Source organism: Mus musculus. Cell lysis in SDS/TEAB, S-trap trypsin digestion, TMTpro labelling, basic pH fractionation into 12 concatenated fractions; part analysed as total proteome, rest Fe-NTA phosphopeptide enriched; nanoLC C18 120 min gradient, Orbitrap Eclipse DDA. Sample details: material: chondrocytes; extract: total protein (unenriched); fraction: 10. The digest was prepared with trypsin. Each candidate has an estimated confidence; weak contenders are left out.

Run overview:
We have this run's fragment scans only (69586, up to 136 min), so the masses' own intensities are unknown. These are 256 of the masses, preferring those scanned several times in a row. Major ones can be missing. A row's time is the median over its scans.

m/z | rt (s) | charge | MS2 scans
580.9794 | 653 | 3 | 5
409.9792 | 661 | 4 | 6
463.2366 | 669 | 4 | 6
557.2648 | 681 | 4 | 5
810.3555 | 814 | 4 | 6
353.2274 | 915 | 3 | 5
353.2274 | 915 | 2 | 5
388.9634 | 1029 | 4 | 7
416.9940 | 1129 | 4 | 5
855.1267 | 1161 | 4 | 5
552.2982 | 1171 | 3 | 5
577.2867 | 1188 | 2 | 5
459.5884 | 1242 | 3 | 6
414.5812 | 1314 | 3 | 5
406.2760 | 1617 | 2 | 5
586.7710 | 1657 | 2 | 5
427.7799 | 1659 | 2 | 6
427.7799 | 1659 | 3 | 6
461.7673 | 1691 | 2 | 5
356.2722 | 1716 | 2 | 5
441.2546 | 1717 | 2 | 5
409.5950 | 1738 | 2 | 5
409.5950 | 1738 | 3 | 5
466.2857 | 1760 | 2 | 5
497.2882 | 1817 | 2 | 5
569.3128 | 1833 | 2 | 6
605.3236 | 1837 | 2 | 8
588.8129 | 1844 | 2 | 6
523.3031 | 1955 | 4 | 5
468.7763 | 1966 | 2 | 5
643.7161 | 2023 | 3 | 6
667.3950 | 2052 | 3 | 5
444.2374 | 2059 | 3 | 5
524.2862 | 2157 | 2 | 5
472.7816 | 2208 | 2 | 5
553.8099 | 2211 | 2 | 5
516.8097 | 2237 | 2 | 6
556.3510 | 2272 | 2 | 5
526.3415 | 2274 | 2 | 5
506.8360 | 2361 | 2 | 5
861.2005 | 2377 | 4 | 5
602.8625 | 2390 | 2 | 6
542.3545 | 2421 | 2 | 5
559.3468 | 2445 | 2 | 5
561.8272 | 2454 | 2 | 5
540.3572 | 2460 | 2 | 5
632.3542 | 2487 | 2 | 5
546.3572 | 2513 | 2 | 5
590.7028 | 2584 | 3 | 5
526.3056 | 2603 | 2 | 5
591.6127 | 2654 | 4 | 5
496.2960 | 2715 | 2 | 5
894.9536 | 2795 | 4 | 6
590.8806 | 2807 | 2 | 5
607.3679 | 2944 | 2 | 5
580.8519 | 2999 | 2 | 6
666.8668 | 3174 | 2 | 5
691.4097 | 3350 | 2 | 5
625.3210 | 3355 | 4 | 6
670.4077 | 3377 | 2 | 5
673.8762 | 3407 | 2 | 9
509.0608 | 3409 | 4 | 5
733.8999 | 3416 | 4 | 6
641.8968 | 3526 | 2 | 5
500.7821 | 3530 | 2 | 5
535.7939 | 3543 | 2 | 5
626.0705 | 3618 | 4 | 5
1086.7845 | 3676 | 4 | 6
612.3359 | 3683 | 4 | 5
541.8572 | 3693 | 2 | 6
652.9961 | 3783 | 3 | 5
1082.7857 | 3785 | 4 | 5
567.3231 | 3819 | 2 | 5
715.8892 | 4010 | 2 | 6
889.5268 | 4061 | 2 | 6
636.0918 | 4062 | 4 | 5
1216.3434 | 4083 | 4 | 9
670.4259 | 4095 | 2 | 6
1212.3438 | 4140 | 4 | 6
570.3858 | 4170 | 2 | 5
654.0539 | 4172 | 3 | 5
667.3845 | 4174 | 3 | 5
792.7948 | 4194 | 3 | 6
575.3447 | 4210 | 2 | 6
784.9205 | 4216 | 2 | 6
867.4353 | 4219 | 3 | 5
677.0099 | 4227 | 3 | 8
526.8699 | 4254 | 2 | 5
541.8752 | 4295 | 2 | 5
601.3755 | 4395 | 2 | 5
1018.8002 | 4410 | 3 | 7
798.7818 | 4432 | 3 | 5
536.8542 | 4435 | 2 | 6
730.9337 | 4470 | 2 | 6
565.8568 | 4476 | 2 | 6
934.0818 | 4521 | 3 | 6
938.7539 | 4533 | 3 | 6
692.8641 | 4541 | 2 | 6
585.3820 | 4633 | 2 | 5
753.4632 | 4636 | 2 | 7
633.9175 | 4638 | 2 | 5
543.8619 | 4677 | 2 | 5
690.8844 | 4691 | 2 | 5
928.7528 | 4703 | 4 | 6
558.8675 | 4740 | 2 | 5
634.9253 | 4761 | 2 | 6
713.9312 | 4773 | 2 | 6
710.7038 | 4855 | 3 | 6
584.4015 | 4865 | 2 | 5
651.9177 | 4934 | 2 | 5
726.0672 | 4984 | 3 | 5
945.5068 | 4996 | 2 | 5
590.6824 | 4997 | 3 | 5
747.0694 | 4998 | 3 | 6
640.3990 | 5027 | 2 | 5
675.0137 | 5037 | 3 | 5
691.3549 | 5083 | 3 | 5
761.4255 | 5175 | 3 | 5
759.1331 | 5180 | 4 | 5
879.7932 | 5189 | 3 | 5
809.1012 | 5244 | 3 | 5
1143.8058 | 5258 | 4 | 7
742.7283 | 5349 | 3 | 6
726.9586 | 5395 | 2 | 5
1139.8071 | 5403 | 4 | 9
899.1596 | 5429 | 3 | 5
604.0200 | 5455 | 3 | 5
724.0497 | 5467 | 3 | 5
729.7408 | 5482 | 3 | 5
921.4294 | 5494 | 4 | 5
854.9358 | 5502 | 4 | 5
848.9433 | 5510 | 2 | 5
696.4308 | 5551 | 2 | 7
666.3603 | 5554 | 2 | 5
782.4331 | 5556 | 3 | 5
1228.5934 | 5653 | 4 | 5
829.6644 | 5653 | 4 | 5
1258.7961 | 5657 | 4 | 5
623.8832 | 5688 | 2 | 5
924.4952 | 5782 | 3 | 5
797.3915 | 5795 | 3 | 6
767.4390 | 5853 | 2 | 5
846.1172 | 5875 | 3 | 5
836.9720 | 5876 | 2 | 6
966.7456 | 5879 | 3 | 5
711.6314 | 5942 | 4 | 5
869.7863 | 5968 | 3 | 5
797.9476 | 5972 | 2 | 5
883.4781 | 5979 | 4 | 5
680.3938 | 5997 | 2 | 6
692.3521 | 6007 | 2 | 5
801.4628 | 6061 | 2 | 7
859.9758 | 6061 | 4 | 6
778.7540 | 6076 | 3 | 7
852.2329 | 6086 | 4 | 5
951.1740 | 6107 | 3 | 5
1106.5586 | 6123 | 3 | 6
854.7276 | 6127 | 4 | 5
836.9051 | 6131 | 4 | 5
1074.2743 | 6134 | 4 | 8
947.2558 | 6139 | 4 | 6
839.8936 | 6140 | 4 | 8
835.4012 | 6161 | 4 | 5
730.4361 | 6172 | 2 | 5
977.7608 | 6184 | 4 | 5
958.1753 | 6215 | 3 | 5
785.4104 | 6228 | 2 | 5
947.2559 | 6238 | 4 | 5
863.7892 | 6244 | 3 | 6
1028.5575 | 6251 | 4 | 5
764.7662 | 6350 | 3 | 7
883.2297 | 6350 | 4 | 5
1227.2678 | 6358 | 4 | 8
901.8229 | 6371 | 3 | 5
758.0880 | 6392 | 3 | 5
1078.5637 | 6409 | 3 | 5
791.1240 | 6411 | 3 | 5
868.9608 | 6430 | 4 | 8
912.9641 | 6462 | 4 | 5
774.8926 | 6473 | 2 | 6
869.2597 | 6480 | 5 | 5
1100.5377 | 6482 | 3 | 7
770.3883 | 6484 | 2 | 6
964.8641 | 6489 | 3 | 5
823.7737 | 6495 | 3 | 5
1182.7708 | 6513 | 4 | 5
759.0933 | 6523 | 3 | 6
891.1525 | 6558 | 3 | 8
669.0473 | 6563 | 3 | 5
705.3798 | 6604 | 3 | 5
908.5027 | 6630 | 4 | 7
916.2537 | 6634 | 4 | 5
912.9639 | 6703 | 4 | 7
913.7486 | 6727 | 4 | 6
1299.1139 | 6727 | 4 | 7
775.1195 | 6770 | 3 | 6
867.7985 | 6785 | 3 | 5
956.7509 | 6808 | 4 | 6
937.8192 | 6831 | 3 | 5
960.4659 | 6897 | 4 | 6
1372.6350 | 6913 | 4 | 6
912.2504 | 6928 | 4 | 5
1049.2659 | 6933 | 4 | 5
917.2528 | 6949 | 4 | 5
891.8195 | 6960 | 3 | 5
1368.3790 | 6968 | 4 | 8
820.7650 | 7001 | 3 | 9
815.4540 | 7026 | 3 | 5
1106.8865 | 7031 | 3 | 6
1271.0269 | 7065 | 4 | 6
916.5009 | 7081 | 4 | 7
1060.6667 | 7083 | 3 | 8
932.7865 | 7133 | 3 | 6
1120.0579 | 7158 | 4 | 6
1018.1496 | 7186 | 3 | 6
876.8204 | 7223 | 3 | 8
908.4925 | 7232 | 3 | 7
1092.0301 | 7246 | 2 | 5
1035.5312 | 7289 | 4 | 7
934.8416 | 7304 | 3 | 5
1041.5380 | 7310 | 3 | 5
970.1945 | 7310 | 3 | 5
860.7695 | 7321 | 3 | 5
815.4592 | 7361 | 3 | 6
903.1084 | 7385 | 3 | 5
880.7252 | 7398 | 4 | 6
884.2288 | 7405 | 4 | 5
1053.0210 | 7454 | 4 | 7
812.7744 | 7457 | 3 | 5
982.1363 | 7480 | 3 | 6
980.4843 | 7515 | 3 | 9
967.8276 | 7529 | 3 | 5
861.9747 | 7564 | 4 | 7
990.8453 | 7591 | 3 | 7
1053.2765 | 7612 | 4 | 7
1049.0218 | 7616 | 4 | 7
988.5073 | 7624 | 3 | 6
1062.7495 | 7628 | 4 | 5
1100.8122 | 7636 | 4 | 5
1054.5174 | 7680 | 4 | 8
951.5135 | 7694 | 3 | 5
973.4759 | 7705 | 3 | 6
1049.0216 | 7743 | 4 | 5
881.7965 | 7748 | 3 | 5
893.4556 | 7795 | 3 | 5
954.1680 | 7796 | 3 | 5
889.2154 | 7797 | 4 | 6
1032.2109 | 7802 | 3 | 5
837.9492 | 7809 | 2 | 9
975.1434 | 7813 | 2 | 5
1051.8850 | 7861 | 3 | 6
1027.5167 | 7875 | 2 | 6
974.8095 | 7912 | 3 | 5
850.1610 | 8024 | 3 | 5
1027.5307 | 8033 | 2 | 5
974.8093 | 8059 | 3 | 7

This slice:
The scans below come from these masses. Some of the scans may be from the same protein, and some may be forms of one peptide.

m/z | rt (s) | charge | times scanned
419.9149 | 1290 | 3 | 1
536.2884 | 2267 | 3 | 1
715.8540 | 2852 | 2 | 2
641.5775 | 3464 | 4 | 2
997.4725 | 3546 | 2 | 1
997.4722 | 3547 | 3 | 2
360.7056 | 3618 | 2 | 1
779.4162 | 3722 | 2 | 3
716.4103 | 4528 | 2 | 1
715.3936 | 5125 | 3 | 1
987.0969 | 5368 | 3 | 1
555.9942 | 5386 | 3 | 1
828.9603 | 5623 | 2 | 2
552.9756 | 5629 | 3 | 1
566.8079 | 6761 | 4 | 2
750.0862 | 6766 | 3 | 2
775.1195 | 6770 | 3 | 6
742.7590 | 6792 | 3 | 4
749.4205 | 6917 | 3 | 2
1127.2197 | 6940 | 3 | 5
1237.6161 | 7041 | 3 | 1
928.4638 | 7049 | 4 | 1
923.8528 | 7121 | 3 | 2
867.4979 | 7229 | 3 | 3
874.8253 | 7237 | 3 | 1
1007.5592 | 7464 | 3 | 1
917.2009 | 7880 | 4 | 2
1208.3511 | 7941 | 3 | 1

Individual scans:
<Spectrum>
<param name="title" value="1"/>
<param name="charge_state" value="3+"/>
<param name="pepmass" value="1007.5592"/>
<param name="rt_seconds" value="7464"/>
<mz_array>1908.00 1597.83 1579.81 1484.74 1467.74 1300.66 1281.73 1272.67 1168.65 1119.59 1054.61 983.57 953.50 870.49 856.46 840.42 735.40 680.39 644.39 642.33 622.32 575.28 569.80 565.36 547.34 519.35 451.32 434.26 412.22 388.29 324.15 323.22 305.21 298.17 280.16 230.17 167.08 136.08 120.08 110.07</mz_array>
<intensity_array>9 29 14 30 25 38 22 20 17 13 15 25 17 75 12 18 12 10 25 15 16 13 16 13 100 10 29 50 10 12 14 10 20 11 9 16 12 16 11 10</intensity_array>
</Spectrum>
Peak labels: y1 at 451.32 | y2 at 565.36 | y3 at 680.39 | y4 at 840.42 | y5 at 953.50 | b1 at 434.26 | b2 at 547.34 | b3 at 644.39 | b5 at 870.49 | b6 at 983.57 | b7 at 1054.61 | b8 at 1168.65 | b9 at 1281.73 | a2 at 519.35 | internal LPS-H2O at 280.16 | internal LPS at 298.17 | internal PPE at 324.15 | internal NLPS at 412.22 | internal PSLNY at 575.28 | internal PPELAN at 622.32 | imm. Y at 136.08 | cleaved tag at 305.21
Peptide candidates:
#1 (tmtpro)-EIPPELANLPSLNYLVLC(cam)DNK(tmtpro), probability 99%
From: Leucine-rich repeat-containing protein 58 (Lrrc58, Q3UGP9)

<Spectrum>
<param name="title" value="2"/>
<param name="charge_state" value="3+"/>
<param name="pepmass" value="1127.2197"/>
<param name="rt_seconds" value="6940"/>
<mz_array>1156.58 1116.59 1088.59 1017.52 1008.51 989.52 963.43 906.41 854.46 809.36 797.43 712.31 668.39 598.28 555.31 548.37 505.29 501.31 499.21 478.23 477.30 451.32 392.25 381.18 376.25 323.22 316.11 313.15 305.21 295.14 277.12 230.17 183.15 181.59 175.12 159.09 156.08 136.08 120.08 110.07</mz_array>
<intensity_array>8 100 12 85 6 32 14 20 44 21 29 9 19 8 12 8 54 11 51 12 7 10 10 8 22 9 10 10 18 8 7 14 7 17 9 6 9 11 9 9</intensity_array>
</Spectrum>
Peak labels: y1 at 156.08 | y2 at 316.11 | y6 at 712.31 | y7 at 809.36 | y8 at 906.41 | y9 at 963.43 | b1 at 392.25 | b2 at 555.31 | b3 at 668.39 | b4 at 797.43 | b5 at 854.46 | b6 at 1017.52 | b7 at 1116.59 | a6 at 989.52 | a7 at 1088.59 | internal FE at 277.12 | internal PSQ-H2O at 295.14 | internal PSQ at 313.15 | internal PPAD at 381.18 | internal PPPAD at 478.23 | internal PSQAD at 499.21 | internal PSQADV at 598.28 | imm. H at 110.07 | imm. F at 120.08 | imm. Y at 136.08 | cleaved tag at 305.21
Peptide candidates:
#1 (tmtpro)-SYIEGYVPSQADVAVFEAVSGPPPADLC(cam)H, probability 90%
From: Elongation factor 1-beta (Eef1b, O70251)

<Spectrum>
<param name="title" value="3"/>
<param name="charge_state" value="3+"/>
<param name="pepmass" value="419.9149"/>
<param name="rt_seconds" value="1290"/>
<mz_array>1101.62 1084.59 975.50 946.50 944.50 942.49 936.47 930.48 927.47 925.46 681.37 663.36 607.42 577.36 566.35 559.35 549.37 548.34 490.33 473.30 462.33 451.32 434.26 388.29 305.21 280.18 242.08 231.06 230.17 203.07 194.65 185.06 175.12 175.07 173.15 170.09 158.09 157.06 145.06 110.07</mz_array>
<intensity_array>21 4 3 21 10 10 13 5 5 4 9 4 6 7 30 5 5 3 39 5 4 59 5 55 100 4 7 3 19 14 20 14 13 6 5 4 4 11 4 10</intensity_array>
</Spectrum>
Peak labels: no assignments
Peptide candidates: no confident match

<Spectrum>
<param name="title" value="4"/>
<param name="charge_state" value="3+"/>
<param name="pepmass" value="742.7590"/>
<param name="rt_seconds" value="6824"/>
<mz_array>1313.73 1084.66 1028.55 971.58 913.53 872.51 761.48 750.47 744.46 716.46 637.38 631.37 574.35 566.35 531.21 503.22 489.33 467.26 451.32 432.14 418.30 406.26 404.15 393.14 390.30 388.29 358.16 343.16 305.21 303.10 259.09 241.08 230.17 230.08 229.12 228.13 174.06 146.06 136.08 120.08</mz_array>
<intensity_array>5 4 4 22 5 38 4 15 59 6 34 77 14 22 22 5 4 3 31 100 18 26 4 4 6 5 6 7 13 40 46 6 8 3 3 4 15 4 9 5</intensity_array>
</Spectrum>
Peak labels: y1 at 451.32 | y2 at 566.35 | y3 at 637.38 | y4 at 750.47 | y5 at 913.53 | y6 at 1028.55 | b1 at 406.26 | b3 at 574.35 | b4 at 631.37 | b5 at 744.46 | b6 at 872.51 | b7 at 971.58 | b8 at 1084.66 | b10 at 1313.73 | a5 at 716.46 | internal QV at 228.13 | internal ND at 230.08 | internal LND at 343.16 | internal NDY at 393.14 | internal PAGLQ at 467.26 | imm. Y at 136.08 | cleaved tag at 305.21
Peptide candidates:
#1 (tmtpro)-TPAGLQVLNDYLADK(tmtpro), probability 99%
From: Elongation factor 1-beta (Eef1b, O70251)

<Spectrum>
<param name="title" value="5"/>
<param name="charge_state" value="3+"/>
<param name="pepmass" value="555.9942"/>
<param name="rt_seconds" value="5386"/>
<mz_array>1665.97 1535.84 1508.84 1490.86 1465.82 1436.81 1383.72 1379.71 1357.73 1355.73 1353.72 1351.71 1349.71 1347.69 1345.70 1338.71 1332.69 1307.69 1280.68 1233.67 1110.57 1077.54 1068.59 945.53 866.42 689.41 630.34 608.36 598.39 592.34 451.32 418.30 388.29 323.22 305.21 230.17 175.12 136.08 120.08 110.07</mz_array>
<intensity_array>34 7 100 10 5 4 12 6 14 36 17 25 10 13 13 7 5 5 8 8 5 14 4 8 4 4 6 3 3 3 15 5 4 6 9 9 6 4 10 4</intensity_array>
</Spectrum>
Peak labels: y1 at 451.32 | y2 at 598.39 | y5 at 945.53 | b3 at 608.36 | b7 at 1068.59 | precursor at 1665.97 | imm. F at 120.08 | cleaved tag at 305.21
Peptide candidates:
#1 (tmtpro)-TTTLPVEFK(tmtpro), carrying a sodium ion in place of a proton (+21.982 Da) at an undetermined site, probability 40%
From: CCN family member 2 (Ccn2, P29268), if the peptide is right

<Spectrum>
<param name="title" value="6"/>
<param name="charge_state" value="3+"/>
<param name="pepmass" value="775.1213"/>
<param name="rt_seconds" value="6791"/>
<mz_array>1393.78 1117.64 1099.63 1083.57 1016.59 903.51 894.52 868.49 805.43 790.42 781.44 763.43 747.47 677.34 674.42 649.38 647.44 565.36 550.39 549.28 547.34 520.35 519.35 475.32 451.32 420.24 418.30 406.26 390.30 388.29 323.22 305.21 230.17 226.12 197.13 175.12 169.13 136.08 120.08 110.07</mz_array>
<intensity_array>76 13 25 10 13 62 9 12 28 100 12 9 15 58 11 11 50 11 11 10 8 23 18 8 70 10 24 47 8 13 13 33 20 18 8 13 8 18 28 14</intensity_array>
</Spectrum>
Peak labels: y1 at 451.32 | y2 at 550.39 | y3 at 647.44 | b1 at 420.24 | b2 at 549.28 | b3 at 677.34 | b4 at 790.42 | b5 at 903.51 | b6 at 1016.59 | b7 at 1117.64 | b7-H2O at 1099.63 | internal PV-CO at 169.13 | internal PV at 197.13 | internal QP at 226.12 | imm. F at 120.08 | cleaved tag at 305.21
Peptide candidates:
#1 (tmtpro)-DEQLLITVAFNQPVK(tmtpro), probability 99%
From: Thioredoxin-like protein 1 (Txnl1, Q8CDN6)

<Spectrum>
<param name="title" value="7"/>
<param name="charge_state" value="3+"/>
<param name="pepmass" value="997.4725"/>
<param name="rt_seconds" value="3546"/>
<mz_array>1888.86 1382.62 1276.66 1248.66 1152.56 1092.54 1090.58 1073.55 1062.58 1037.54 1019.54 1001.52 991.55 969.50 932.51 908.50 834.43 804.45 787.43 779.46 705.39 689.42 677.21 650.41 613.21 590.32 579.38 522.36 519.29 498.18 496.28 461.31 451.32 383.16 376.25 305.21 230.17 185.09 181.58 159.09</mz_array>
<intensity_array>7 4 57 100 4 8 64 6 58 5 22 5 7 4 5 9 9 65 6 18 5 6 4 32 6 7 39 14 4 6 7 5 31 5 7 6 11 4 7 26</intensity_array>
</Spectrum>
Peak labels: y1 at 451.32 | y2 at 522.36 | y3 at 579.38 | y4 at 650.41 | y5 at 779.46 | y6 at 908.50 | y7 at 1037.54 | y8 at 1152.56 | y10 at 1382.62 | b1 at 461.31 | b3 at 689.42 | b4 at 804.45 | b5 at 932.51 | b6 at 1019.54 | b7 at 1090.58 | b8 at 1276.66 | b4-NH3 at 787.43 | b6-H2O at 1001.52 | b7-NH3 at 1073.55 | b14-CH4SO at 1888.86 | a6 at 991.55 | a7 at 1062.58 | a8 at 1248.66 | internal PS at 185.09 | internal PSM(ox)DDD at 677.21 | imm. W at 159.09 | cleaved tag at 305.21
Peptide candidates:
#1 (tmtpro)-RVEDQSAWPSM(ox)DDDEEEAGAK(tmtpro) picked at isotope +1, probability 75%
#2 (tmtpro)-RVEDQSAWP(ox)SMDDDEEEAGAK(tmtpro) picked at isotope +1, probability 20%
The fragments leave the site open.
From: Transmembrane protein 115 (Tmem115, Q9WUH1)

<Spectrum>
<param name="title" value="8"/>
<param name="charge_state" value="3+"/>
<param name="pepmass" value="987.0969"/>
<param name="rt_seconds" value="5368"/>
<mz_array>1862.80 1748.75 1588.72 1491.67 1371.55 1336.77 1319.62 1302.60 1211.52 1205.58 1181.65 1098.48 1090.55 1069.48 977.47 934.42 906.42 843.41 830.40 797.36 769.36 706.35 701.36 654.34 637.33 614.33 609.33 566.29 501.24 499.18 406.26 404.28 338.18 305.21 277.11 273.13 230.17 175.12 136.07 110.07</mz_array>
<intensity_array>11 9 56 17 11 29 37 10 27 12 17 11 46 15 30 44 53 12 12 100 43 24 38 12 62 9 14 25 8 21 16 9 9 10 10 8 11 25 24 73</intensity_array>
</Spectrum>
Peak labels: y1 at 175.12 | y2 at 338.18 | y3 at 501.24 | y4 at 614.33 | y5 at 701.36 | y6 at 830.40 | y7 at 977.47 | y8 at 1090.55 | y9 at 1205.58 | y10 at 1319.62 | y12 at 1491.67 | y13 at 1588.72 | y14 at 1748.75 | y15 at 1862.80 | b1 at 406.26 | b2 at 566.29 | b3 at 637.33 | b4 at 797.36 | b5 at 934.42 | b7 at 1211.52 | b8 at 1371.55 | y10-NH3 at 1302.60 | a3 at 609.33 | a4 at 769.36 | a5 at 906.42 | internal PGDND at 499.18 | imm. H at 110.07 | imm. Y at 136.07 | cleaved tag at 305.21
Peptide candidates:
#1 (tmtpro)-TC(cam)AC(cam)HYNC(cam)PGDNDIFESLYYR, probability 99%
From: CCN family member 2 (Ccn2, P29268)

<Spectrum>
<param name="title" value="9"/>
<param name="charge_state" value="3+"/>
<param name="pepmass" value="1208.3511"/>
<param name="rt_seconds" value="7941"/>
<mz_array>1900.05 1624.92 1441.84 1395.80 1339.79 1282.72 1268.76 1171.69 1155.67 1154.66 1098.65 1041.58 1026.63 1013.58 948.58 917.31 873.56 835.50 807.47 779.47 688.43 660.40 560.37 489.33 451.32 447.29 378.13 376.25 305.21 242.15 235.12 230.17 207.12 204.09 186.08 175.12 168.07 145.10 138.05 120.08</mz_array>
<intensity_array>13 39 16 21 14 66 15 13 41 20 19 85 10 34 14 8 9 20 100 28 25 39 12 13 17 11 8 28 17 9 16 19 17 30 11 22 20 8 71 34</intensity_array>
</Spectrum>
Peak labels: y1 at 175.12 | y10 at 1098.65 | y11 at 1155.67 | y12 at 1268.76 | y13 at 1339.79 | b1 at 376.25 | b2 at 489.33 | b5 at 660.40 | b6 at 807.47 | b8 at 1041.58 | b9 at 1154.66 | b10 at 1282.72 | b11 at 1395.80 | a6 at 779.47 | a8 at 1013.58 | internal PH-CO at 207.12 | internal PH at 235.12 | internal LQ at 242.15 | imm. F at 120.08 | cleaved tag at 305.21
Peptide candidates:
#1 (tmtpro)-ALGGGFPHLQLLDVSGNSLTALGPELLTLSGLR picked at isotope +2, probability 90%
From: Leucine-rich repeat-containing protein 58 (Lrrc58, Q3UGP9)

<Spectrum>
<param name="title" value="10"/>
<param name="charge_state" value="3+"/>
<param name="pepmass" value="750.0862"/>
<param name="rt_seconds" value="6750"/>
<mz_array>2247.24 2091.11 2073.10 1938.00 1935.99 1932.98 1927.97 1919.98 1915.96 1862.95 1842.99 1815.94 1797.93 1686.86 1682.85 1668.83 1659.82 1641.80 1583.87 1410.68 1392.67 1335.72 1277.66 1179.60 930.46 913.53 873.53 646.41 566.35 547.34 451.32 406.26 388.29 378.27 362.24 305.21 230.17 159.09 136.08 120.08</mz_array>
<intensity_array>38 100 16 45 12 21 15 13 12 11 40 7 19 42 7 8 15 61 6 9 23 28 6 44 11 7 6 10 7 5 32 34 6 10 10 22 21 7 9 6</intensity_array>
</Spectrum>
Peak labels: y1 at 451.32 | y2 at 566.35 | y5 at 913.53 | y8 at 1277.66 | y14 at 1842.99 | b1 at 406.26 | b10 at 1335.72 | b14 at 1797.93 | a1 at 378.27 | imm. Y at 136.08 | cleaved tag at 305.21
Peptide candidates:
#1 (tmtpro)-TPAGLQVLNDYLADK(tmtpro), carrying a sodium ion in place of a proton (+21.982 Da) at an undetermined site, probability 35%
From: Elongation factor 1-beta (Eef1b, O70251), if the peptide is right

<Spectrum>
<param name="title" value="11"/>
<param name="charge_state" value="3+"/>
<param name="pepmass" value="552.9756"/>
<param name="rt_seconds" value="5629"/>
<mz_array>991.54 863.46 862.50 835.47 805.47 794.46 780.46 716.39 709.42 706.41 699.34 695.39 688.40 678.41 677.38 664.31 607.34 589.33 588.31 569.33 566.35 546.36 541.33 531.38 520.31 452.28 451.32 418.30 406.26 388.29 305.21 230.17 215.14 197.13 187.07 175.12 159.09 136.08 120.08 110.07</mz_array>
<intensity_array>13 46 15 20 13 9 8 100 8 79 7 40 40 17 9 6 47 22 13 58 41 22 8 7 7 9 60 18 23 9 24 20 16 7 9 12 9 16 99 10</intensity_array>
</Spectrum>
Peak labels: y1 at 451.32 | y2 at 566.35 | y3 at 695.39 | y4 at 794.46 | b1 at 406.26 | b2 at 569.33 | b3 at 716.39 | b4 at 863.46 | y3-H2O at 677.38 | a2 at 541.33 | a3 at 688.40 | a4 at 835.47 | imm. F at 120.08 | imm. Y at 136.08 | cleaved tag at 305.21
Peptide candidates:
#1 (tmtpro)-TYFFVEDK(tmtpro), probability 99%
From: Stromelysin-1 (Mmp3, P28862)

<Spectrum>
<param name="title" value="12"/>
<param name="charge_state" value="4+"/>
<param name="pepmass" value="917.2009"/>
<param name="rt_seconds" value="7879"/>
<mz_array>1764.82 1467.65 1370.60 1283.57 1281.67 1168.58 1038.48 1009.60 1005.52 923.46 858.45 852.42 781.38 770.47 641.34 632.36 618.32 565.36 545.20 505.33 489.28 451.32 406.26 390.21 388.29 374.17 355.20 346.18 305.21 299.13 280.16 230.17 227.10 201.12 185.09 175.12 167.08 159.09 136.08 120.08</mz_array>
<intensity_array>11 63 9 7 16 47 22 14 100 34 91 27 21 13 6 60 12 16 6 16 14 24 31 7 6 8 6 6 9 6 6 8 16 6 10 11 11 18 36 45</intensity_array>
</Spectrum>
Peak labels: y1 at 175.12 | y3 at 390.21 | y4 at 489.28 | y5 at 618.32 | y6 at 781.38 | y7 at 852.42 | y8 at 923.46 | y9 at 1038.48 | y11 at 1283.57 | y12 at 1370.60 | y13 at 1467.65 | y16 at 1764.82 | b1 at 406.26 | b3 at 632.36 | b5 at 858.45 | b6 at 1005.52 | b7 at 1168.58 | b8 at 1281.67 | internal PS-H2O at 167.08 | internal PS at 185.09 | internal IS at 201.12 | internal PE at 227.10 | internal PSN at 299.13 | internal PEF at 374.17 | internal PSNMD at 545.20 | imm. F at 120.08 | imm. Y at 136.08 | imm. W at 159.09 | cleaved tag at 305.21
Peptide candidates:
#1 (tmtpro)-TPEPEFYLISSFWPSLPSNMDAAYEVTNR, probability 99%
From: Stromelysin-1 (Mmp3, P28862)

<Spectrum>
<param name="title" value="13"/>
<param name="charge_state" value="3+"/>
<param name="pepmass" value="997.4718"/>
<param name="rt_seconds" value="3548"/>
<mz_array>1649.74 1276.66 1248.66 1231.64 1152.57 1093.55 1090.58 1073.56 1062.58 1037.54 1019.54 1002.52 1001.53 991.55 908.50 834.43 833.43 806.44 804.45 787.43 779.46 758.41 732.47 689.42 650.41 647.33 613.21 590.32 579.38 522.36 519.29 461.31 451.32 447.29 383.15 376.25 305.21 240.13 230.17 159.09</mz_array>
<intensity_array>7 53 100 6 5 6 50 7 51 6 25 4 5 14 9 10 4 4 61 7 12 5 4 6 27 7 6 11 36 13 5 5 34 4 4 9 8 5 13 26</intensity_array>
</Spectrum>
Peak labels: y1 at 451.32 | y2 at 522.36 | y3 at 579.38 | y4 at 650.41 | y5 at 779.46 | y6 at 908.50 | y7 at 1037.54 | y8 at 1152.57 | b1 at 461.31 | b3 at 689.42 | b4 at 804.45 | b6 at 1019.54 | b7 at 1090.58 | b8 at 1276.66 | y13-CH4SO at 1649.74 | b4-NH3 at 787.43 | b6-H2O at 1001.53 | b6-NH3 at 1002.52 | b7-NH3 at 1073.56 | a6 at 991.55 | a7 at 1062.58 | a8 at 1248.66 | imm. W at 159.09 | cleaved tag at 305.21
Peptide candidates:
#1 (tmtpro)-RVEDQSAWPSM(ox)DDDEEEAGAK(tmtpro) picked at isotope +1, probability 75%
#2 (tmtpro)-RVEDQSAWP(ox)SMDDDEEEAGAK(tmtpro) picked at isotope +1, probability 20%
The fragments leave the site open.
From: Transmembrane protein 115 (Tmem115, Q9WUH1)

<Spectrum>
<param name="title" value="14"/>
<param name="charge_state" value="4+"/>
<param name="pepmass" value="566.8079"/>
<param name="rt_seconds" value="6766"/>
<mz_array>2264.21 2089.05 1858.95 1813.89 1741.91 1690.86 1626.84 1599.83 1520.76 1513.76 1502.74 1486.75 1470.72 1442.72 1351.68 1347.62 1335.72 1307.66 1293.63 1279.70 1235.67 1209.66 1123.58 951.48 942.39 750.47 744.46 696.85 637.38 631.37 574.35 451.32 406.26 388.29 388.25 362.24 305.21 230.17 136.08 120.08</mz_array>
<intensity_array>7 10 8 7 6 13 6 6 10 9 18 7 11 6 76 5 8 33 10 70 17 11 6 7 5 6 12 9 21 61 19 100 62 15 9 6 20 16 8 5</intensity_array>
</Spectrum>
Compared with scan 4, this peptide measures about 37.95 Da heavier. The peaks in common include that scan's b1, b3, b4, b5, y1, y3 and y4. Shifted by that mass: scan 4's b10 to 1351.68.
Peak labels: y1 at 451.32 | y3 at 637.38 | y4 at 750.47 | y8 at 1293.63 | y9^2+ at 696.85 | y10 at 1520.76 | y12 at 1690.86 | y14 at 1858.95 | b1 at 406.26 | b3 at 574.35 | b4 at 631.37 | b5 at 744.46 | b10 at 1351.68 | b14 at 1813.89 | y10-H2O at 1502.74 | precursor at 2264.21 | imm. Y at 136.08 | cleaved tag at 305.21
Peptide candidates:
#1 (tmtpro)-TPAGLQVLNDYLADK(tmtpro) and a calcium ion in place of two protons (+37.947 Da), position not fixed by the fragments, probability 90%
From: Elongation factor 1-beta (Eef1b, O70251)

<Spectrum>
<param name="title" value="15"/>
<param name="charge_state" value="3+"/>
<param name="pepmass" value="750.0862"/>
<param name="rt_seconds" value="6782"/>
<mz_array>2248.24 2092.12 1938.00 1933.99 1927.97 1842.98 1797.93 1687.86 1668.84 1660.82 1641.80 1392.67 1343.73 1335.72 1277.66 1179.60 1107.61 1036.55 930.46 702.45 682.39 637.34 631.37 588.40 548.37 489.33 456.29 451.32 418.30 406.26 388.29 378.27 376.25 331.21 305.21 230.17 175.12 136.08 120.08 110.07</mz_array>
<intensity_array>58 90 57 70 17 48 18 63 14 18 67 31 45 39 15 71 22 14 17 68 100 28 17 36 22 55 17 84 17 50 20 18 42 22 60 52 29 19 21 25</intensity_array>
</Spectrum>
Peak labels: y1 at 451.32 | y8 at 1277.66 | y14 at 1842.98 | b1 at 406.26 | b4 at 631.37 | b10 at 1335.72 | b14 at 1797.93 | a1 at 378.27 | precursor at 2248.24 | imm. Y at 136.08 | cleaved tag at 305.21
Peptide candidates:
#1 (tmtpro)-TPAGLQVLNDYLADK(tmtpro) with a sodium ion in place of a proton (+21.982 Da) (unlocalised), probability 30%
From: Elongation factor 1-beta (Eef1b, O70251), if the peptide is right

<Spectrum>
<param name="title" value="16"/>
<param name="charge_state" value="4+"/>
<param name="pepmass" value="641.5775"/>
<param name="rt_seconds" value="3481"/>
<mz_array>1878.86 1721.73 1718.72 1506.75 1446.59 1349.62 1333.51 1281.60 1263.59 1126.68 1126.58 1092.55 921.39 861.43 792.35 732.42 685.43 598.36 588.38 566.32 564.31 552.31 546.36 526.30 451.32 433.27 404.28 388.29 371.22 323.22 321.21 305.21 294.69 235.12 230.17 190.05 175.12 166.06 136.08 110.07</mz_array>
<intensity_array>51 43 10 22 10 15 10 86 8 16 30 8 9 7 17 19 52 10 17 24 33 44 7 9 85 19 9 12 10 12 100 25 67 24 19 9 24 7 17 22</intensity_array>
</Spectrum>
Peak labels: y1 at 451.32 | y2 at 588.38 | y2^2+ at 294.69 | y3 at 685.43 | b1 at 433.27 | b2 at 546.36 | b4 at 732.42 | b10 at 1506.75 | b13 at 1878.86 | imm. H at 110.07 | cleaved tag at 305.21
Peptide candidates:
#1 (tmtpro)-QLGELC(cam)TERDPC(cam)DPHK(tmtpro), probability 90%
From: CCN family member 2 (Ccn2, P29268)

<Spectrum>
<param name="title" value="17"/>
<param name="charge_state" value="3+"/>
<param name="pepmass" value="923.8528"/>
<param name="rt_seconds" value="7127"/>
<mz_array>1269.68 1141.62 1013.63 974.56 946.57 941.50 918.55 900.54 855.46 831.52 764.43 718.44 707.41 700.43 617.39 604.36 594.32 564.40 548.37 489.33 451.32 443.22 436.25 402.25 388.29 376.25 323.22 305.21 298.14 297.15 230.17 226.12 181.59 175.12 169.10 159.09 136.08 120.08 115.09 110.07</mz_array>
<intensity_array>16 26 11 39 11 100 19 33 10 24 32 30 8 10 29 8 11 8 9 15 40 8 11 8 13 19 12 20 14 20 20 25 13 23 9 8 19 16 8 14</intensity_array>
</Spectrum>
Peak labels: y1 at 175.12 | y3 at 402.25 | y8 at 941.50 | y10 at 1141.62 | y11 at 1269.68 | b1 at 376.25 | b2 at 489.33 | b3 at 617.39 | b4 at 718.44 | b5 at 831.52 | b6 at 918.55 | b4-H2O at 700.43 | b6-H2O at 900.54 | b7-H2O at 1013.63 | internal PA at 169.10 | internal PAE at 298.14 | cleaved tag at 305.21
Peptide candidates:
#1 (tmtpro)-ALQTLSLGGNQLQSIPAEIENLR, probability 99%
From: Leucine-rich repeat-containing protein 58 (Lrrc58, Q3UGP9)

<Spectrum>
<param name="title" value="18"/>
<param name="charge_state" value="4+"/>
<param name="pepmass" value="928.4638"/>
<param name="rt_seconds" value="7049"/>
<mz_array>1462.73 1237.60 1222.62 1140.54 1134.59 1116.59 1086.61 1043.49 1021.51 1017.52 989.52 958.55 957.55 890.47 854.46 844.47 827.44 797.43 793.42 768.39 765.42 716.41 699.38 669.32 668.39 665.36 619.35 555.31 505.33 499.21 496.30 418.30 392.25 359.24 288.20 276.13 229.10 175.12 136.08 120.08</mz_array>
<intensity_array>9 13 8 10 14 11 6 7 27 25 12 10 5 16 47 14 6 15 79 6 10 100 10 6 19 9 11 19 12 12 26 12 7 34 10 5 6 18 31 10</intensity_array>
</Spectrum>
Peak labels: y1 at 175.12 | y2 at 288.20 | y3 at 359.24 | y4 at 496.30 | y9 at 1043.49 | y10 at 1140.54 | y11 at 1237.60 | b1 at 392.25 | b2 at 555.31 | b3 at 668.39 | b4 at 797.43 | b5 at 854.46 | b6 at 1017.52 | b7 at 1116.59 | a6 at 989.52 | internal PSQAD at 499.21 | imm. F at 120.08 | imm. Y at 136.08
Peptide candidates:
#1 (tmtpro)-SYIEGYVPSQADVAVFEAVSGPPPADLC(triox)HALR, probability 35%
From: Elongation factor 1-beta (Eef1b, O70251), if the peptide is right

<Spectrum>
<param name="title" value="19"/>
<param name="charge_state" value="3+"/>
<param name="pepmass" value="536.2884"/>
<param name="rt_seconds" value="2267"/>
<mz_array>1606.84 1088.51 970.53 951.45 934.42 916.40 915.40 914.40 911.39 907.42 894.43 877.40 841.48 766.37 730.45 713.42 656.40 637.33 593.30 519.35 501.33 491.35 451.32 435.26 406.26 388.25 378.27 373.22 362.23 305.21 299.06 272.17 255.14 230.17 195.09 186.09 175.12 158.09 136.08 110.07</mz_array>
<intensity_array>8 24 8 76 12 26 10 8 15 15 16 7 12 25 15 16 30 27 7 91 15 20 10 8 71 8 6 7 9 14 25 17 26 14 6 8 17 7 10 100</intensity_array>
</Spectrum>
Peak labels: y1 at 175.12 | y2 at 272.17 | y3 at 373.22 | y5 at 637.33 | y6 at 766.37 | y7 at 894.43 | y8 at 951.45 | y9 at 1088.51 | b1 at 406.26 | b2 at 519.35 | b3 at 656.40 | b4 at 713.42 | b5 at 841.48 | b6 at 970.53 | y1-NH3 at 158.09 | y2-NH3 at 255.14 | y7-NH3 at 877.40 | y8-NH3 at 934.42 | b2-H2O at 501.33 | a1 at 378.27 | a2 at 491.35 | precursor at 1606.84 | internal GQ at 186.09 | internal HG at 195.09 | imm. H at 110.07 | imm. Y at 136.08 | cleaved tag at 305.21
Peptide candidates:
#1 (tmtpro)-TLHGQETYTPR, probability 99%
From: Protein misato homolog 1 (Msto1, Q2YDW2)

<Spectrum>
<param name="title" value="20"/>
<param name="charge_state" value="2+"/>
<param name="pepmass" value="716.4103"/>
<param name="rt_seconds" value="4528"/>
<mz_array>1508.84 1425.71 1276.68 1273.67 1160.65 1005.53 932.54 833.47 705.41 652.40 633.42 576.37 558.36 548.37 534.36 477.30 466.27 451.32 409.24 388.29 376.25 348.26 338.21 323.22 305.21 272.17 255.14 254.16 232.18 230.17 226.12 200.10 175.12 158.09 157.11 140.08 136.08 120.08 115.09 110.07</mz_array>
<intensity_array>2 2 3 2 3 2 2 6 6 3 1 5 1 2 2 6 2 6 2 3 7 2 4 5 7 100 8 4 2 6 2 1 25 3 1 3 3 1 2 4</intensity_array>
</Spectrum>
Peak labels: y1 at 175.12 | y2 at 272.17 | b1 at 376.25 | b2 at 477.30 | b3 at 576.37 | b4 at 705.41 | b5 at 833.47 | b6 at 932.54 | b8 at 1160.65 | y1-H2O at 157.11 | y1-NH3 at 158.09 | y2-H2O at 254.16 | y2-NH3 at 255.14 | b3-H2O at 558.36 | a1 at 348.26 | a3 at 548.37 | cleaved tag at 305.21
Peptide candidates:
#1 (tmtpro)-ATVEQVLDPR, probability 99%
From: Serine/threonine-protein kinase RIO1 (Riok1, Q922Q2)

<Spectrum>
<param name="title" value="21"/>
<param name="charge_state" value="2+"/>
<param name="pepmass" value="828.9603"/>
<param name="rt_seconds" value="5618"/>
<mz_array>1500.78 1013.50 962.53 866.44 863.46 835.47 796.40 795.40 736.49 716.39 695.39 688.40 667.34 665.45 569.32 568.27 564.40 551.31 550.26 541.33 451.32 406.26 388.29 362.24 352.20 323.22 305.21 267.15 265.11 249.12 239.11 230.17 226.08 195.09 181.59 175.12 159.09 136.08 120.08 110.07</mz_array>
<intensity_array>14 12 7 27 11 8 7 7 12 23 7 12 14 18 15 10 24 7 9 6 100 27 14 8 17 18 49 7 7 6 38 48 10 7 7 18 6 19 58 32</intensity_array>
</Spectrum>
Same neutral mass as scan 11, in a different charge state and at about the same time. Shared peaks include scan 11's b1, b2, b3, b4, y1 and y3.
Peak labels: y1 at 451.32 | y3 at 695.39 | b1 at 406.26 | b2 at 569.32 | b3 at 716.39 | b4 at 863.46 | b5 at 962.53 | b2-H2O at 551.31 | a2 at 541.33 | a3 at 688.40 | a4 at 835.47 | imm. F at 120.08 | imm. Y at 136.08 | cleaved tag at 305.21
Peptide candidates:
#1 (tmtpro)-TYFFVEDK(tmtpro), probability 99%
From: Stromelysin-1 (Mmp3, P28862)

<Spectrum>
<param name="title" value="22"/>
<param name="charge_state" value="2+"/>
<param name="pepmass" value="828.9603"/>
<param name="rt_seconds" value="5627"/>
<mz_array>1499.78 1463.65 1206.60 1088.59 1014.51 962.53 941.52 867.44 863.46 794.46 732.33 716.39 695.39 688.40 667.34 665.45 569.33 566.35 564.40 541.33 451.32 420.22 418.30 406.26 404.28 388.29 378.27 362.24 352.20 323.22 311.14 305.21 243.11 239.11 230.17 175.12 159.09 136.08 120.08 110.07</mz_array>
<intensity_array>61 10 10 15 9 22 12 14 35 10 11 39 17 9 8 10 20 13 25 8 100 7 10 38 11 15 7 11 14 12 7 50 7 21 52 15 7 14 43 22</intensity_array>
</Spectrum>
Same precursor as scan 21 and at about the same time. Recurring here: that scan's b1, b2, b3, b4, b5, y1 and y3.
Peak labels: y1 at 451.32 | y2 at 566.35 | y3 at 695.39 | y4 at 794.46 | y5 at 941.52 | y6 at 1088.59 | b1 at 406.26 | b2 at 569.33 | b3 at 716.39 | b4 at 863.46 | b5 at 962.53 | b7 at 1206.60 | a1 at 378.27 | a2 at 541.33 | a3 at 688.40 | internal YF at 311.14 | imm. F at 120.08 | imm. Y at 136.08 | cleaved tag at 305.21
Peptide candidates:
#1 (tmtpro)-TYFFVEDK(tmtpro), probability 99%
From: Stromelysin-1 (Mmp3, P28862)

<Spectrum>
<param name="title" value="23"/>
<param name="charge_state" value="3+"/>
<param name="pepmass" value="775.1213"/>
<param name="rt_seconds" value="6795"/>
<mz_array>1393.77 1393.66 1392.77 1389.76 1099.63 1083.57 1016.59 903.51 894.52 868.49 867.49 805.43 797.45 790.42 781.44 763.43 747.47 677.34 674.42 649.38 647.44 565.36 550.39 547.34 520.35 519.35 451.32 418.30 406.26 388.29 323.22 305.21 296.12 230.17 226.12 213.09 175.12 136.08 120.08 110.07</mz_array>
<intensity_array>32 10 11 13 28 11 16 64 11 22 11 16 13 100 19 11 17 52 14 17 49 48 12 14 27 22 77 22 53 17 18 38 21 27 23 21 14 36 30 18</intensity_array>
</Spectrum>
The same precursor as scan 6 and at about the same time. Recurring here: that scan's b3, b4, b5, b6, y1, y2 and y3.
Peak labels: y1 at 451.32 | y2 at 550.39 | y3 at 647.44 | b3 at 677.34 | b4 at 790.42 | b5 at 903.51 | b6 at 1016.59 | b7-H2O at 1099.63 | imm. F at 120.08 | cleaved tag at 305.21
Peptide candidates:
#1 (tmtpro)-DEQLLITVAFNQPVK(tmtpro), probability 99%
From: Thioredoxin-like protein 1 (Txnl1, Q8CDN6)

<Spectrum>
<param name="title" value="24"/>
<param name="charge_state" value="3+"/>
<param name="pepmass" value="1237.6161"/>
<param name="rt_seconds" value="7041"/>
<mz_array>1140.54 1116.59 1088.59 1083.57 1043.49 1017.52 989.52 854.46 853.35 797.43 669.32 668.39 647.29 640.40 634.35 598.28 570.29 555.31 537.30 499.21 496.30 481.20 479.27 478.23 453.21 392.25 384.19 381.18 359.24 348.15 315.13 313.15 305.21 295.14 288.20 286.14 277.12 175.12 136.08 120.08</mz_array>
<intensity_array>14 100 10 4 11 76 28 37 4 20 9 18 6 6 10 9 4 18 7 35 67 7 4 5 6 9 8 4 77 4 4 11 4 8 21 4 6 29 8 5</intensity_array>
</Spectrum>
Peak labels: y1 at 175.12 | y2 at 288.20 | y3 at 359.24 | y4 at 496.30 | y5 at 647.29 | y9 at 1043.49 | y10 at 1140.54 | b1 at 392.25 | b2 at 555.31 | b3 at 668.39 | b4 at 797.43 | b5 at 854.46 | b6 at 1017.52 | b7 at 1116.59 | y4-NH3 at 479.27 | b2-H2O at 537.30 | a3 at 640.40 | a6 at 989.52 | a7 at 1088.59 | internal FE at 277.12 | internal ADV at 286.14 | internal PSQ-H2O at 295.14 | internal PSQ at 313.15 | internal QAD at 315.13 | internal FEA at 348.15 | internal PPAD at 381.18 | internal PSQA at 384.19 | internal PPPAD at 478.23 | internal PSQAD at 499.21 | internal PSQADV at 598.28 | imm. F at 120.08 | imm. Y at 136.08 | cleaved tag at 305.21
Peptide candidates:
#1 (tmtpro)-SYIEGYVPSQADVAVFEAVSGPPPADLC(triox)HALR, probability 40%
From: Elongation factor 1-beta (Eef1b, O70251), if the peptide is right

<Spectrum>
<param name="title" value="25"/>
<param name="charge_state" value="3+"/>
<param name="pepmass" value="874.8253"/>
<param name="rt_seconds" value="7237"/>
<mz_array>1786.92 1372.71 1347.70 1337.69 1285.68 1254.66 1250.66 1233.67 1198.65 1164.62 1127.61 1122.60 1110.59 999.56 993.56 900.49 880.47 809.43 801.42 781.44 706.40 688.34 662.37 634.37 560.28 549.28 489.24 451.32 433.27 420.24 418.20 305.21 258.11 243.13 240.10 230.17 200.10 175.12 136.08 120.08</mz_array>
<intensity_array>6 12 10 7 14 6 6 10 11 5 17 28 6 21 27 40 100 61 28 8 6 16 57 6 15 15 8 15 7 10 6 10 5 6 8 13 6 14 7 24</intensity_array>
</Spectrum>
Peak labels: y1 at 451.32 | y7 at 1164.62 | b1 at 433.27 | b4 at 706.40 | y6-H2O at 999.56 | y11-H2O^2+ at 801.42 | imm. F at 120.08 | cleaved tag at 305.21
Peptide candidates:
#1 (tmtpro)-QATTIIADNIIFLSDQTK(tmtpro) + a sodium ion in place of a proton (+21.982 Da) (site open), probability 40%
From: Single-stranded DNA-binding protein (Ssbp1, Q8R2K3), if the peptide is right

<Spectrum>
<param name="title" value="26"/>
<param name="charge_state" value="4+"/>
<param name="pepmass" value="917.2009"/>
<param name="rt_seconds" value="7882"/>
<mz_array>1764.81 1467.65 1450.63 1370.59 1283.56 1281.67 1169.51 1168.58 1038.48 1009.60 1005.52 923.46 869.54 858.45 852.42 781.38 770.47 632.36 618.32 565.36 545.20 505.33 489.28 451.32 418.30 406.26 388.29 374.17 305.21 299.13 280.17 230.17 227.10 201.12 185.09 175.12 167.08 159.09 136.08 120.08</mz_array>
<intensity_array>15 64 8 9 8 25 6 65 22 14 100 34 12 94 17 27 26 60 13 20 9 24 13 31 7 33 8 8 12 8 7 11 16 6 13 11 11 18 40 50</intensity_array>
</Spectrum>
The same precursor as scan 12 and at about the same time. The peaks in common include scan 12's y6, y7, y8, y9, y11, y12, y13 and y16.
Peak labels: y1 at 175.12 | y4 at 489.28 | y5 at 618.32 | y6 at 781.38 | y7 at 852.42 | y8 at 923.46 | y9 at 1038.48 | y11 at 1283.56 | y12 at 1370.59 | y13 at 1467.65 | y16 at 1764.81 | b1 at 406.26 | b3 at 632.36 | b5 at 858.45 | b6 at 1005.52 | b7 at 1168.58 | b8 at 1281.67 | y13-NH3 at 1450.63 | internal PS-H2O at 167.08 | internal PS at 185.09 | internal IS at 201.12 | internal PE at 227.10 | internal PSN at 299.13 | internal PEF at 374.17 | internal PSNMD at 545.20 | imm. F at 120.08 | imm. Y at 136.08 | imm. W at 159.09 | cleaved tag at 305.21
Peptide candidates:
#1 (tmtpro)-TPEPEFYLISSFWPSLPSNMDAAYEVTNR, probability 99%
From: Stromelysin-1 (Mmp3, P28862)

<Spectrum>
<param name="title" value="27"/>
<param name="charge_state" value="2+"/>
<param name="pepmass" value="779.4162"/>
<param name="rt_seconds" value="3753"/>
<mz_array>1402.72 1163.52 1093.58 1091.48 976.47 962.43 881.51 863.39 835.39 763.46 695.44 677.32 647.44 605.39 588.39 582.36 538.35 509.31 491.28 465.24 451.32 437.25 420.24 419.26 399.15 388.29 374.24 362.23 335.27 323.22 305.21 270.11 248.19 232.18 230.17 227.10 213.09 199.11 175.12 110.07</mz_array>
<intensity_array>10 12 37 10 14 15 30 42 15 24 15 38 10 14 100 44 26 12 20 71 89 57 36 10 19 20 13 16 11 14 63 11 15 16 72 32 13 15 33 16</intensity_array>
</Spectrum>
Peak labels: y1 at 451.32 | y2 at 582.36 | y3 at 695.44 | y5 at 881.51 | y7 at 1093.58 | b1 at 465.24 | b3 at 677.32 | b5 at 863.39 | b6 at 976.47 | a1 at 437.25 | a5 at 835.39 | internal PDG at 270.11 | internal PDGE at 399.15 | cleaved tag at 305.21
Peptide candidates:
#1 (tmtpro)-C(cam)PDGEIMK(tmtpro), probability 99%
From: CCN family member 2 (Ccn2, P29268)

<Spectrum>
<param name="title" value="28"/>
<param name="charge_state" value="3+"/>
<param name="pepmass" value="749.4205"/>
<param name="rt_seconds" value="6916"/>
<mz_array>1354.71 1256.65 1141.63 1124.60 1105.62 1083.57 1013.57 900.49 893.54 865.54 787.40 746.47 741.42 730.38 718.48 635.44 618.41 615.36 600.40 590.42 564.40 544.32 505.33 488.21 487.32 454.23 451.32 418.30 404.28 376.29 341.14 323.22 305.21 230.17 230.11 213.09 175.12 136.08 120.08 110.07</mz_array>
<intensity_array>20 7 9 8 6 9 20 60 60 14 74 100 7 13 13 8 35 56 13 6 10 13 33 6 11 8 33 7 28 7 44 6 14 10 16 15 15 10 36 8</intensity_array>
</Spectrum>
Peak labels: y1 at 175.12 | y6 at 544.32 | y7 at 615.36 | y8 at 730.38 | y9 at 787.40 | y10 at 900.49 | y11 at 1013.57 | y12 at 1141.63 | y13 at 1256.65 | b1 at 404.28 | b2 at 505.33 | b3 at 618.41 | b4 at 746.47 | b5 at 893.54 | b7 at 1105.62 | y12-NH3 at 1124.60 | b2-H2O at 487.32 | b3-H2O at 600.40 | a1 at 376.29 | a3 at 590.42 | a4 at 718.48 | a5 at 865.54 | internal PD at 213.09 | internal PDQ at 341.14 | internal PDQL at 454.23 | internal QFPD at 488.21 | imm. F at 120.08 | cleaved tag at 305.21
Peptide candidates:
#1 (tmtpro)-VTLQFPDQLLGDAGAVAAR, probability 99%
From: 2-(3-amino-3-carboxypropyl)histidine synthase subunit 2 (Dph2, Q9CR25)

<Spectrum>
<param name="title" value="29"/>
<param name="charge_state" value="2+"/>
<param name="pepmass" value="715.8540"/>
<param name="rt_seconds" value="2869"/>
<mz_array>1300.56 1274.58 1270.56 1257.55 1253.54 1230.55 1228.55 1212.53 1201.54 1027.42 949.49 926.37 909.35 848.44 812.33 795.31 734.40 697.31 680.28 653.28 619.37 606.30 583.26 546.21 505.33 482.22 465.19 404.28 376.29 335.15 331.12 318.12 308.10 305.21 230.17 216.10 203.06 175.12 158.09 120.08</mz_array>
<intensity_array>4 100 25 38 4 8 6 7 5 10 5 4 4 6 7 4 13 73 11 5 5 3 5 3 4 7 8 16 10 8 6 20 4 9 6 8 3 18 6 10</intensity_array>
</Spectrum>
Peak labels: y1 at 175.12 | y2 at 335.15 | y3 at 482.22 | y4 at 583.26 | y5 at 697.31 | y6 at 812.33 | y7 at 926.37 | y8 at 1027.42 | b1 at 404.28 | b2 at 505.33 | b3 at 619.37 | b4 at 734.40 | b5 at 848.44 | b6 at 949.49 | y1-NH3 at 158.09 | y2-NH3 at 318.12 | y3-NH3 at 465.19 | y5-NH3 at 680.28 | y6-NH3 at 795.31 | y7-NH3 at 909.35 | a1 at 376.29 | internal TN at 216.10 | internal FC(cam) at 308.10 | internal TND at 331.12 | imm. F at 120.08 | cleaved tag at 305.21
Peptide candidates:
#1 (tmtpro)-VTNDNTFC(cam)R, probability 99%
From: CCN family member 2 (Ccn2, P29268)

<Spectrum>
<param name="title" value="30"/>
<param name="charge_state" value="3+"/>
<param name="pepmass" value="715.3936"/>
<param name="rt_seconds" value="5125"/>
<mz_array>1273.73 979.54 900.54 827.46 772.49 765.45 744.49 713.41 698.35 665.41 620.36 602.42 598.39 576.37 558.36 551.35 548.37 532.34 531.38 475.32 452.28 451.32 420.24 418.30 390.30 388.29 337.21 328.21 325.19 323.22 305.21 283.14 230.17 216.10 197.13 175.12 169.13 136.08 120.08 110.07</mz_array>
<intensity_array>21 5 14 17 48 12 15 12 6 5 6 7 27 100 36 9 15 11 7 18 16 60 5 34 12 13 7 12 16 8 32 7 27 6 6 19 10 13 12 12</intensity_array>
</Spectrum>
Peak labels: y1 at 451.32 | y2 at 598.39 | y3 at 713.41 | y4 at 827.46 | b1 at 418.30 | b2 at 475.32 | b3 at 576.37 | b5 at 772.49 | b6 at 900.54 | b3-H2O at 558.36 | a1 at 390.30 | a3 at 548.37 | a5 at 744.49 | internal PV-CO at 169.13 | internal PV at 197.13 | internal TN at 216.10 | internal PVQ at 325.19 | imm. F at 120.08 | cleaved tag at 305.21
Peptide candidates:
#1 (tmtpro)-IGTPVQATNMNDFK(tmtpro), probability 99%
From: Thioredoxin-like protein 1 (Txnl1, Q8CDN6)

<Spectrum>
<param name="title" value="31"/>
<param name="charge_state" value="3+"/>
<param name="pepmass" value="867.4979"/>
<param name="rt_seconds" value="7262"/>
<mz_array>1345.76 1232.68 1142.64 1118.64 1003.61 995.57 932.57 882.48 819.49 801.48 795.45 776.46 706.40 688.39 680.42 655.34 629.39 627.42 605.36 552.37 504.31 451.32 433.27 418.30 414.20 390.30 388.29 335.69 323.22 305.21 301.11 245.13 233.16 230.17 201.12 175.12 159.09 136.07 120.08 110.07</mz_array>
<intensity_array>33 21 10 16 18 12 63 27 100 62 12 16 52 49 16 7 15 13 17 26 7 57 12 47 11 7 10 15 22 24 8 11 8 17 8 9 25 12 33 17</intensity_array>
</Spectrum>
Peak labels: y1 at 451.32 | y2 at 552.37 | y3 at 680.42 | y4 at 795.45 | y5 at 882.48 | y6 at 995.57 | y7 at 1142.64 | b1 at 433.27 | b2 at 504.31 | b3 at 605.36 | b4 at 706.40 | b5 at 819.49 | b6 at 932.57 | b7 at 1003.61 | b8 at 1118.64 | b9 at 1232.68 | b10 at 1345.76 | b4-H2O at 688.39 | b5-H2O at 801.48 | internal LS at 201.12 | internal ADN at 301.11 | internal IADN at 414.20 | imm. F at 120.08 | cleaved tag at 305.21
Peptide candidates:
#1 (tmtpro)-QATTIIADNIIFLSDQTK(tmtpro), probability 99%
From: Single-stranded DNA-binding protein (Ssbp1, Q8R2K3)

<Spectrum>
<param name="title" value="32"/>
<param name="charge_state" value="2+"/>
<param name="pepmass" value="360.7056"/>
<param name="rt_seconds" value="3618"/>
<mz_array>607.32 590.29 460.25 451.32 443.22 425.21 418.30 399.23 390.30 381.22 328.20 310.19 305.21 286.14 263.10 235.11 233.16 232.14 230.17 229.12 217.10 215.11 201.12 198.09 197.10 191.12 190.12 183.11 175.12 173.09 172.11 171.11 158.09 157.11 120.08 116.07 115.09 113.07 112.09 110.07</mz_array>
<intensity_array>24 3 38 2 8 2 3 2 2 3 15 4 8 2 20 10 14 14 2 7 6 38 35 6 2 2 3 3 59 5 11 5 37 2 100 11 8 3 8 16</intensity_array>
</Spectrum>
Peak labels: no assignments
Peptide candidates: unassigned

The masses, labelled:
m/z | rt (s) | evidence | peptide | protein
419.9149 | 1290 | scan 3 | no label | -
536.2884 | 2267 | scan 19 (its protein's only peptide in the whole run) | (tmtpro)-TLHGQETYTPR | Msto1 (rests on one peptide)
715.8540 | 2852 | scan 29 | (tmtpro)-VTNDNTFC(cam)R | Ccn2
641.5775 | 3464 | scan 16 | (tmtpro)-QLGELC(cam)TERDPC(cam)DPHK(tmtpro) | Ccn2
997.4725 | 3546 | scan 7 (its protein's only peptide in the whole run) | (tmtpro)-RVEDQSAWPSM(ox)DDDEEEAGAK(tmtpro) picked at isotope +1 (site uncertain) | Tmem115 (rests on one peptide)
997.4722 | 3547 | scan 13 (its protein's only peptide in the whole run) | (tmtpro)-RVEDQSAWPSM(ox)DDDEEEAGAK(tmtpro) picked at isotope +1 (site uncertain) | Tmem115 (rests on one peptide)
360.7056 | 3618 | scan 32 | no label | -
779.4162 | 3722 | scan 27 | (tmtpro)-C(cam)PDGEIMK(tmtpro) | Ccn2
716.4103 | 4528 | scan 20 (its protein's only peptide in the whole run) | (tmtpro)-ATVEQVLDPR | Riok1 (rests on one peptide)
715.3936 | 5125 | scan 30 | (tmtpro)-IGTPVQATNMNDFK(tmtpro) | Txnl1
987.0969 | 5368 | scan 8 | (tmtpro)-TC(cam)AC(cam)HYNC(cam)PGDNDIFESLYYR | Ccn2
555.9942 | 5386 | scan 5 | (tmtpro)-TTTLPVEFK(tmtpro), carrying a sodium ion in place of a proton (+21.982 Da) at an undetermined site (only a guess) | Ccn2, if the peptide is right
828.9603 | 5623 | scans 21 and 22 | (tmtpro)-TYFFVEDK(tmtpro) | Mmp3
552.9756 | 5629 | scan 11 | (tmtpro)-TYFFVEDK(tmtpro) | Mmp3
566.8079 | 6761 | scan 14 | (tmtpro)-TPAGLQVLNDYLADK(tmtpro) with a calcium ion in place of two protons (+37.947 Da) (unlocalised) | Eef1b
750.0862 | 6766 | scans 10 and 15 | (tmtpro)-TPAGLQVLNDYLADK(tmtpro) and a sodium ion in place of a proton (+21.982 Da), position not fixed by the fragments (only a guess) | Eef1b, if the peptide is right
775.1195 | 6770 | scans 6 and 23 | (tmtpro)-DEQLLITVAFNQPVK(tmtpro) | Txnl1
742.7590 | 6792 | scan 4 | (tmtpro)-TPAGLQVLNDYLADK(tmtpro) | Eef1b
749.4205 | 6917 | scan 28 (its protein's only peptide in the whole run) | (tmtpro)-VTLQFPDQLLGDAGAVAAR | Dph2 (rests on one peptide)
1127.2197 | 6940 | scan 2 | (tmtpro)-SYIEGYVPSQADVAVFEAVSGPPPADLC(cam)H | Eef1b
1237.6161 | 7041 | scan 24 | (tmtpro)-SYIEGYVPSQADVAVFEAVSGPPPADLC(triox)HALR (only a guess) | Eef1b, if the peptide is right
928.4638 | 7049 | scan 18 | (tmtpro)-SYIEGYVPSQADVAVFEAVSGPPPADLC(triox)HALR (only a guess) | Eef1b, if the peptide is right
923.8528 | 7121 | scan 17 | (tmtpro)-ALQTLSLGGNQLQSIPAEIENLR | Lrrc58
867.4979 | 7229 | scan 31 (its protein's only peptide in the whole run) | (tmtpro)-QATTIIADNIIFLSDQTK(tmtpro) | Ssbp1 (rests on one peptide)
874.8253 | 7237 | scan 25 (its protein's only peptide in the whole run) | (tmtpro)-QATTIIADNIIFLSDQTK(tmtpro) with a sodium ion in place of a proton (+21.982 Da); the site is not settled (only a guess) | Ssbp1, if the peptide is right (rests on one peptide)
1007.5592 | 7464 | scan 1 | (tmtpro)-EIPPELANLPSLNYLVLC(cam)DNK(tmtpro) | Lrrc58
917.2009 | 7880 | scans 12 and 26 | (tmtpro)-TPEPEFYLISSFWPSLPSNMDAAYEVTNR | Mmp3
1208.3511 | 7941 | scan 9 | (tmtpro)-ALGGGFPHLQLLDVSGNSLTALGPELLTLSGLR picked at isotope +2 | Lrrc58

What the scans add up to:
- Scans 1, 9 and 17: 3 peptides of Leucine-rich repeat-containing protein 58 (Lrrc58, Q3UGP9). These scans cover residues 57-89, 139-161 and 175-195 of its 366 residues.
- Scans 2, 4 and 14: 2 peptides of Elongation factor 1-beta (Eef1b, O70251). These scans cover residues 8-51 of its 225 residues. Scans 10, 15, 18 and 24 may belong here too.
- Scans 6, 23 and 30: 2 peptides of Thioredoxin-like protein 1 (Txnl1, Q8CDN6). These scans cover residues 162-176 and 266-279 of its 289 residues.
- Scans 8, 16, 27 and 29: 4 peptides of CCN family member 2 (Ccn2, P29268). These scans cover residues 62-77, 220-228, 306-313 and 321-341 of its 348 residues. Scan 5 may belong here too.
- Scans 11, 12, 21, 22 and 26: 2 peptides of Stromelysin-1 (Mmp3, P28862). These scans cover residues 321-349 and 400-407 of its 477 residues.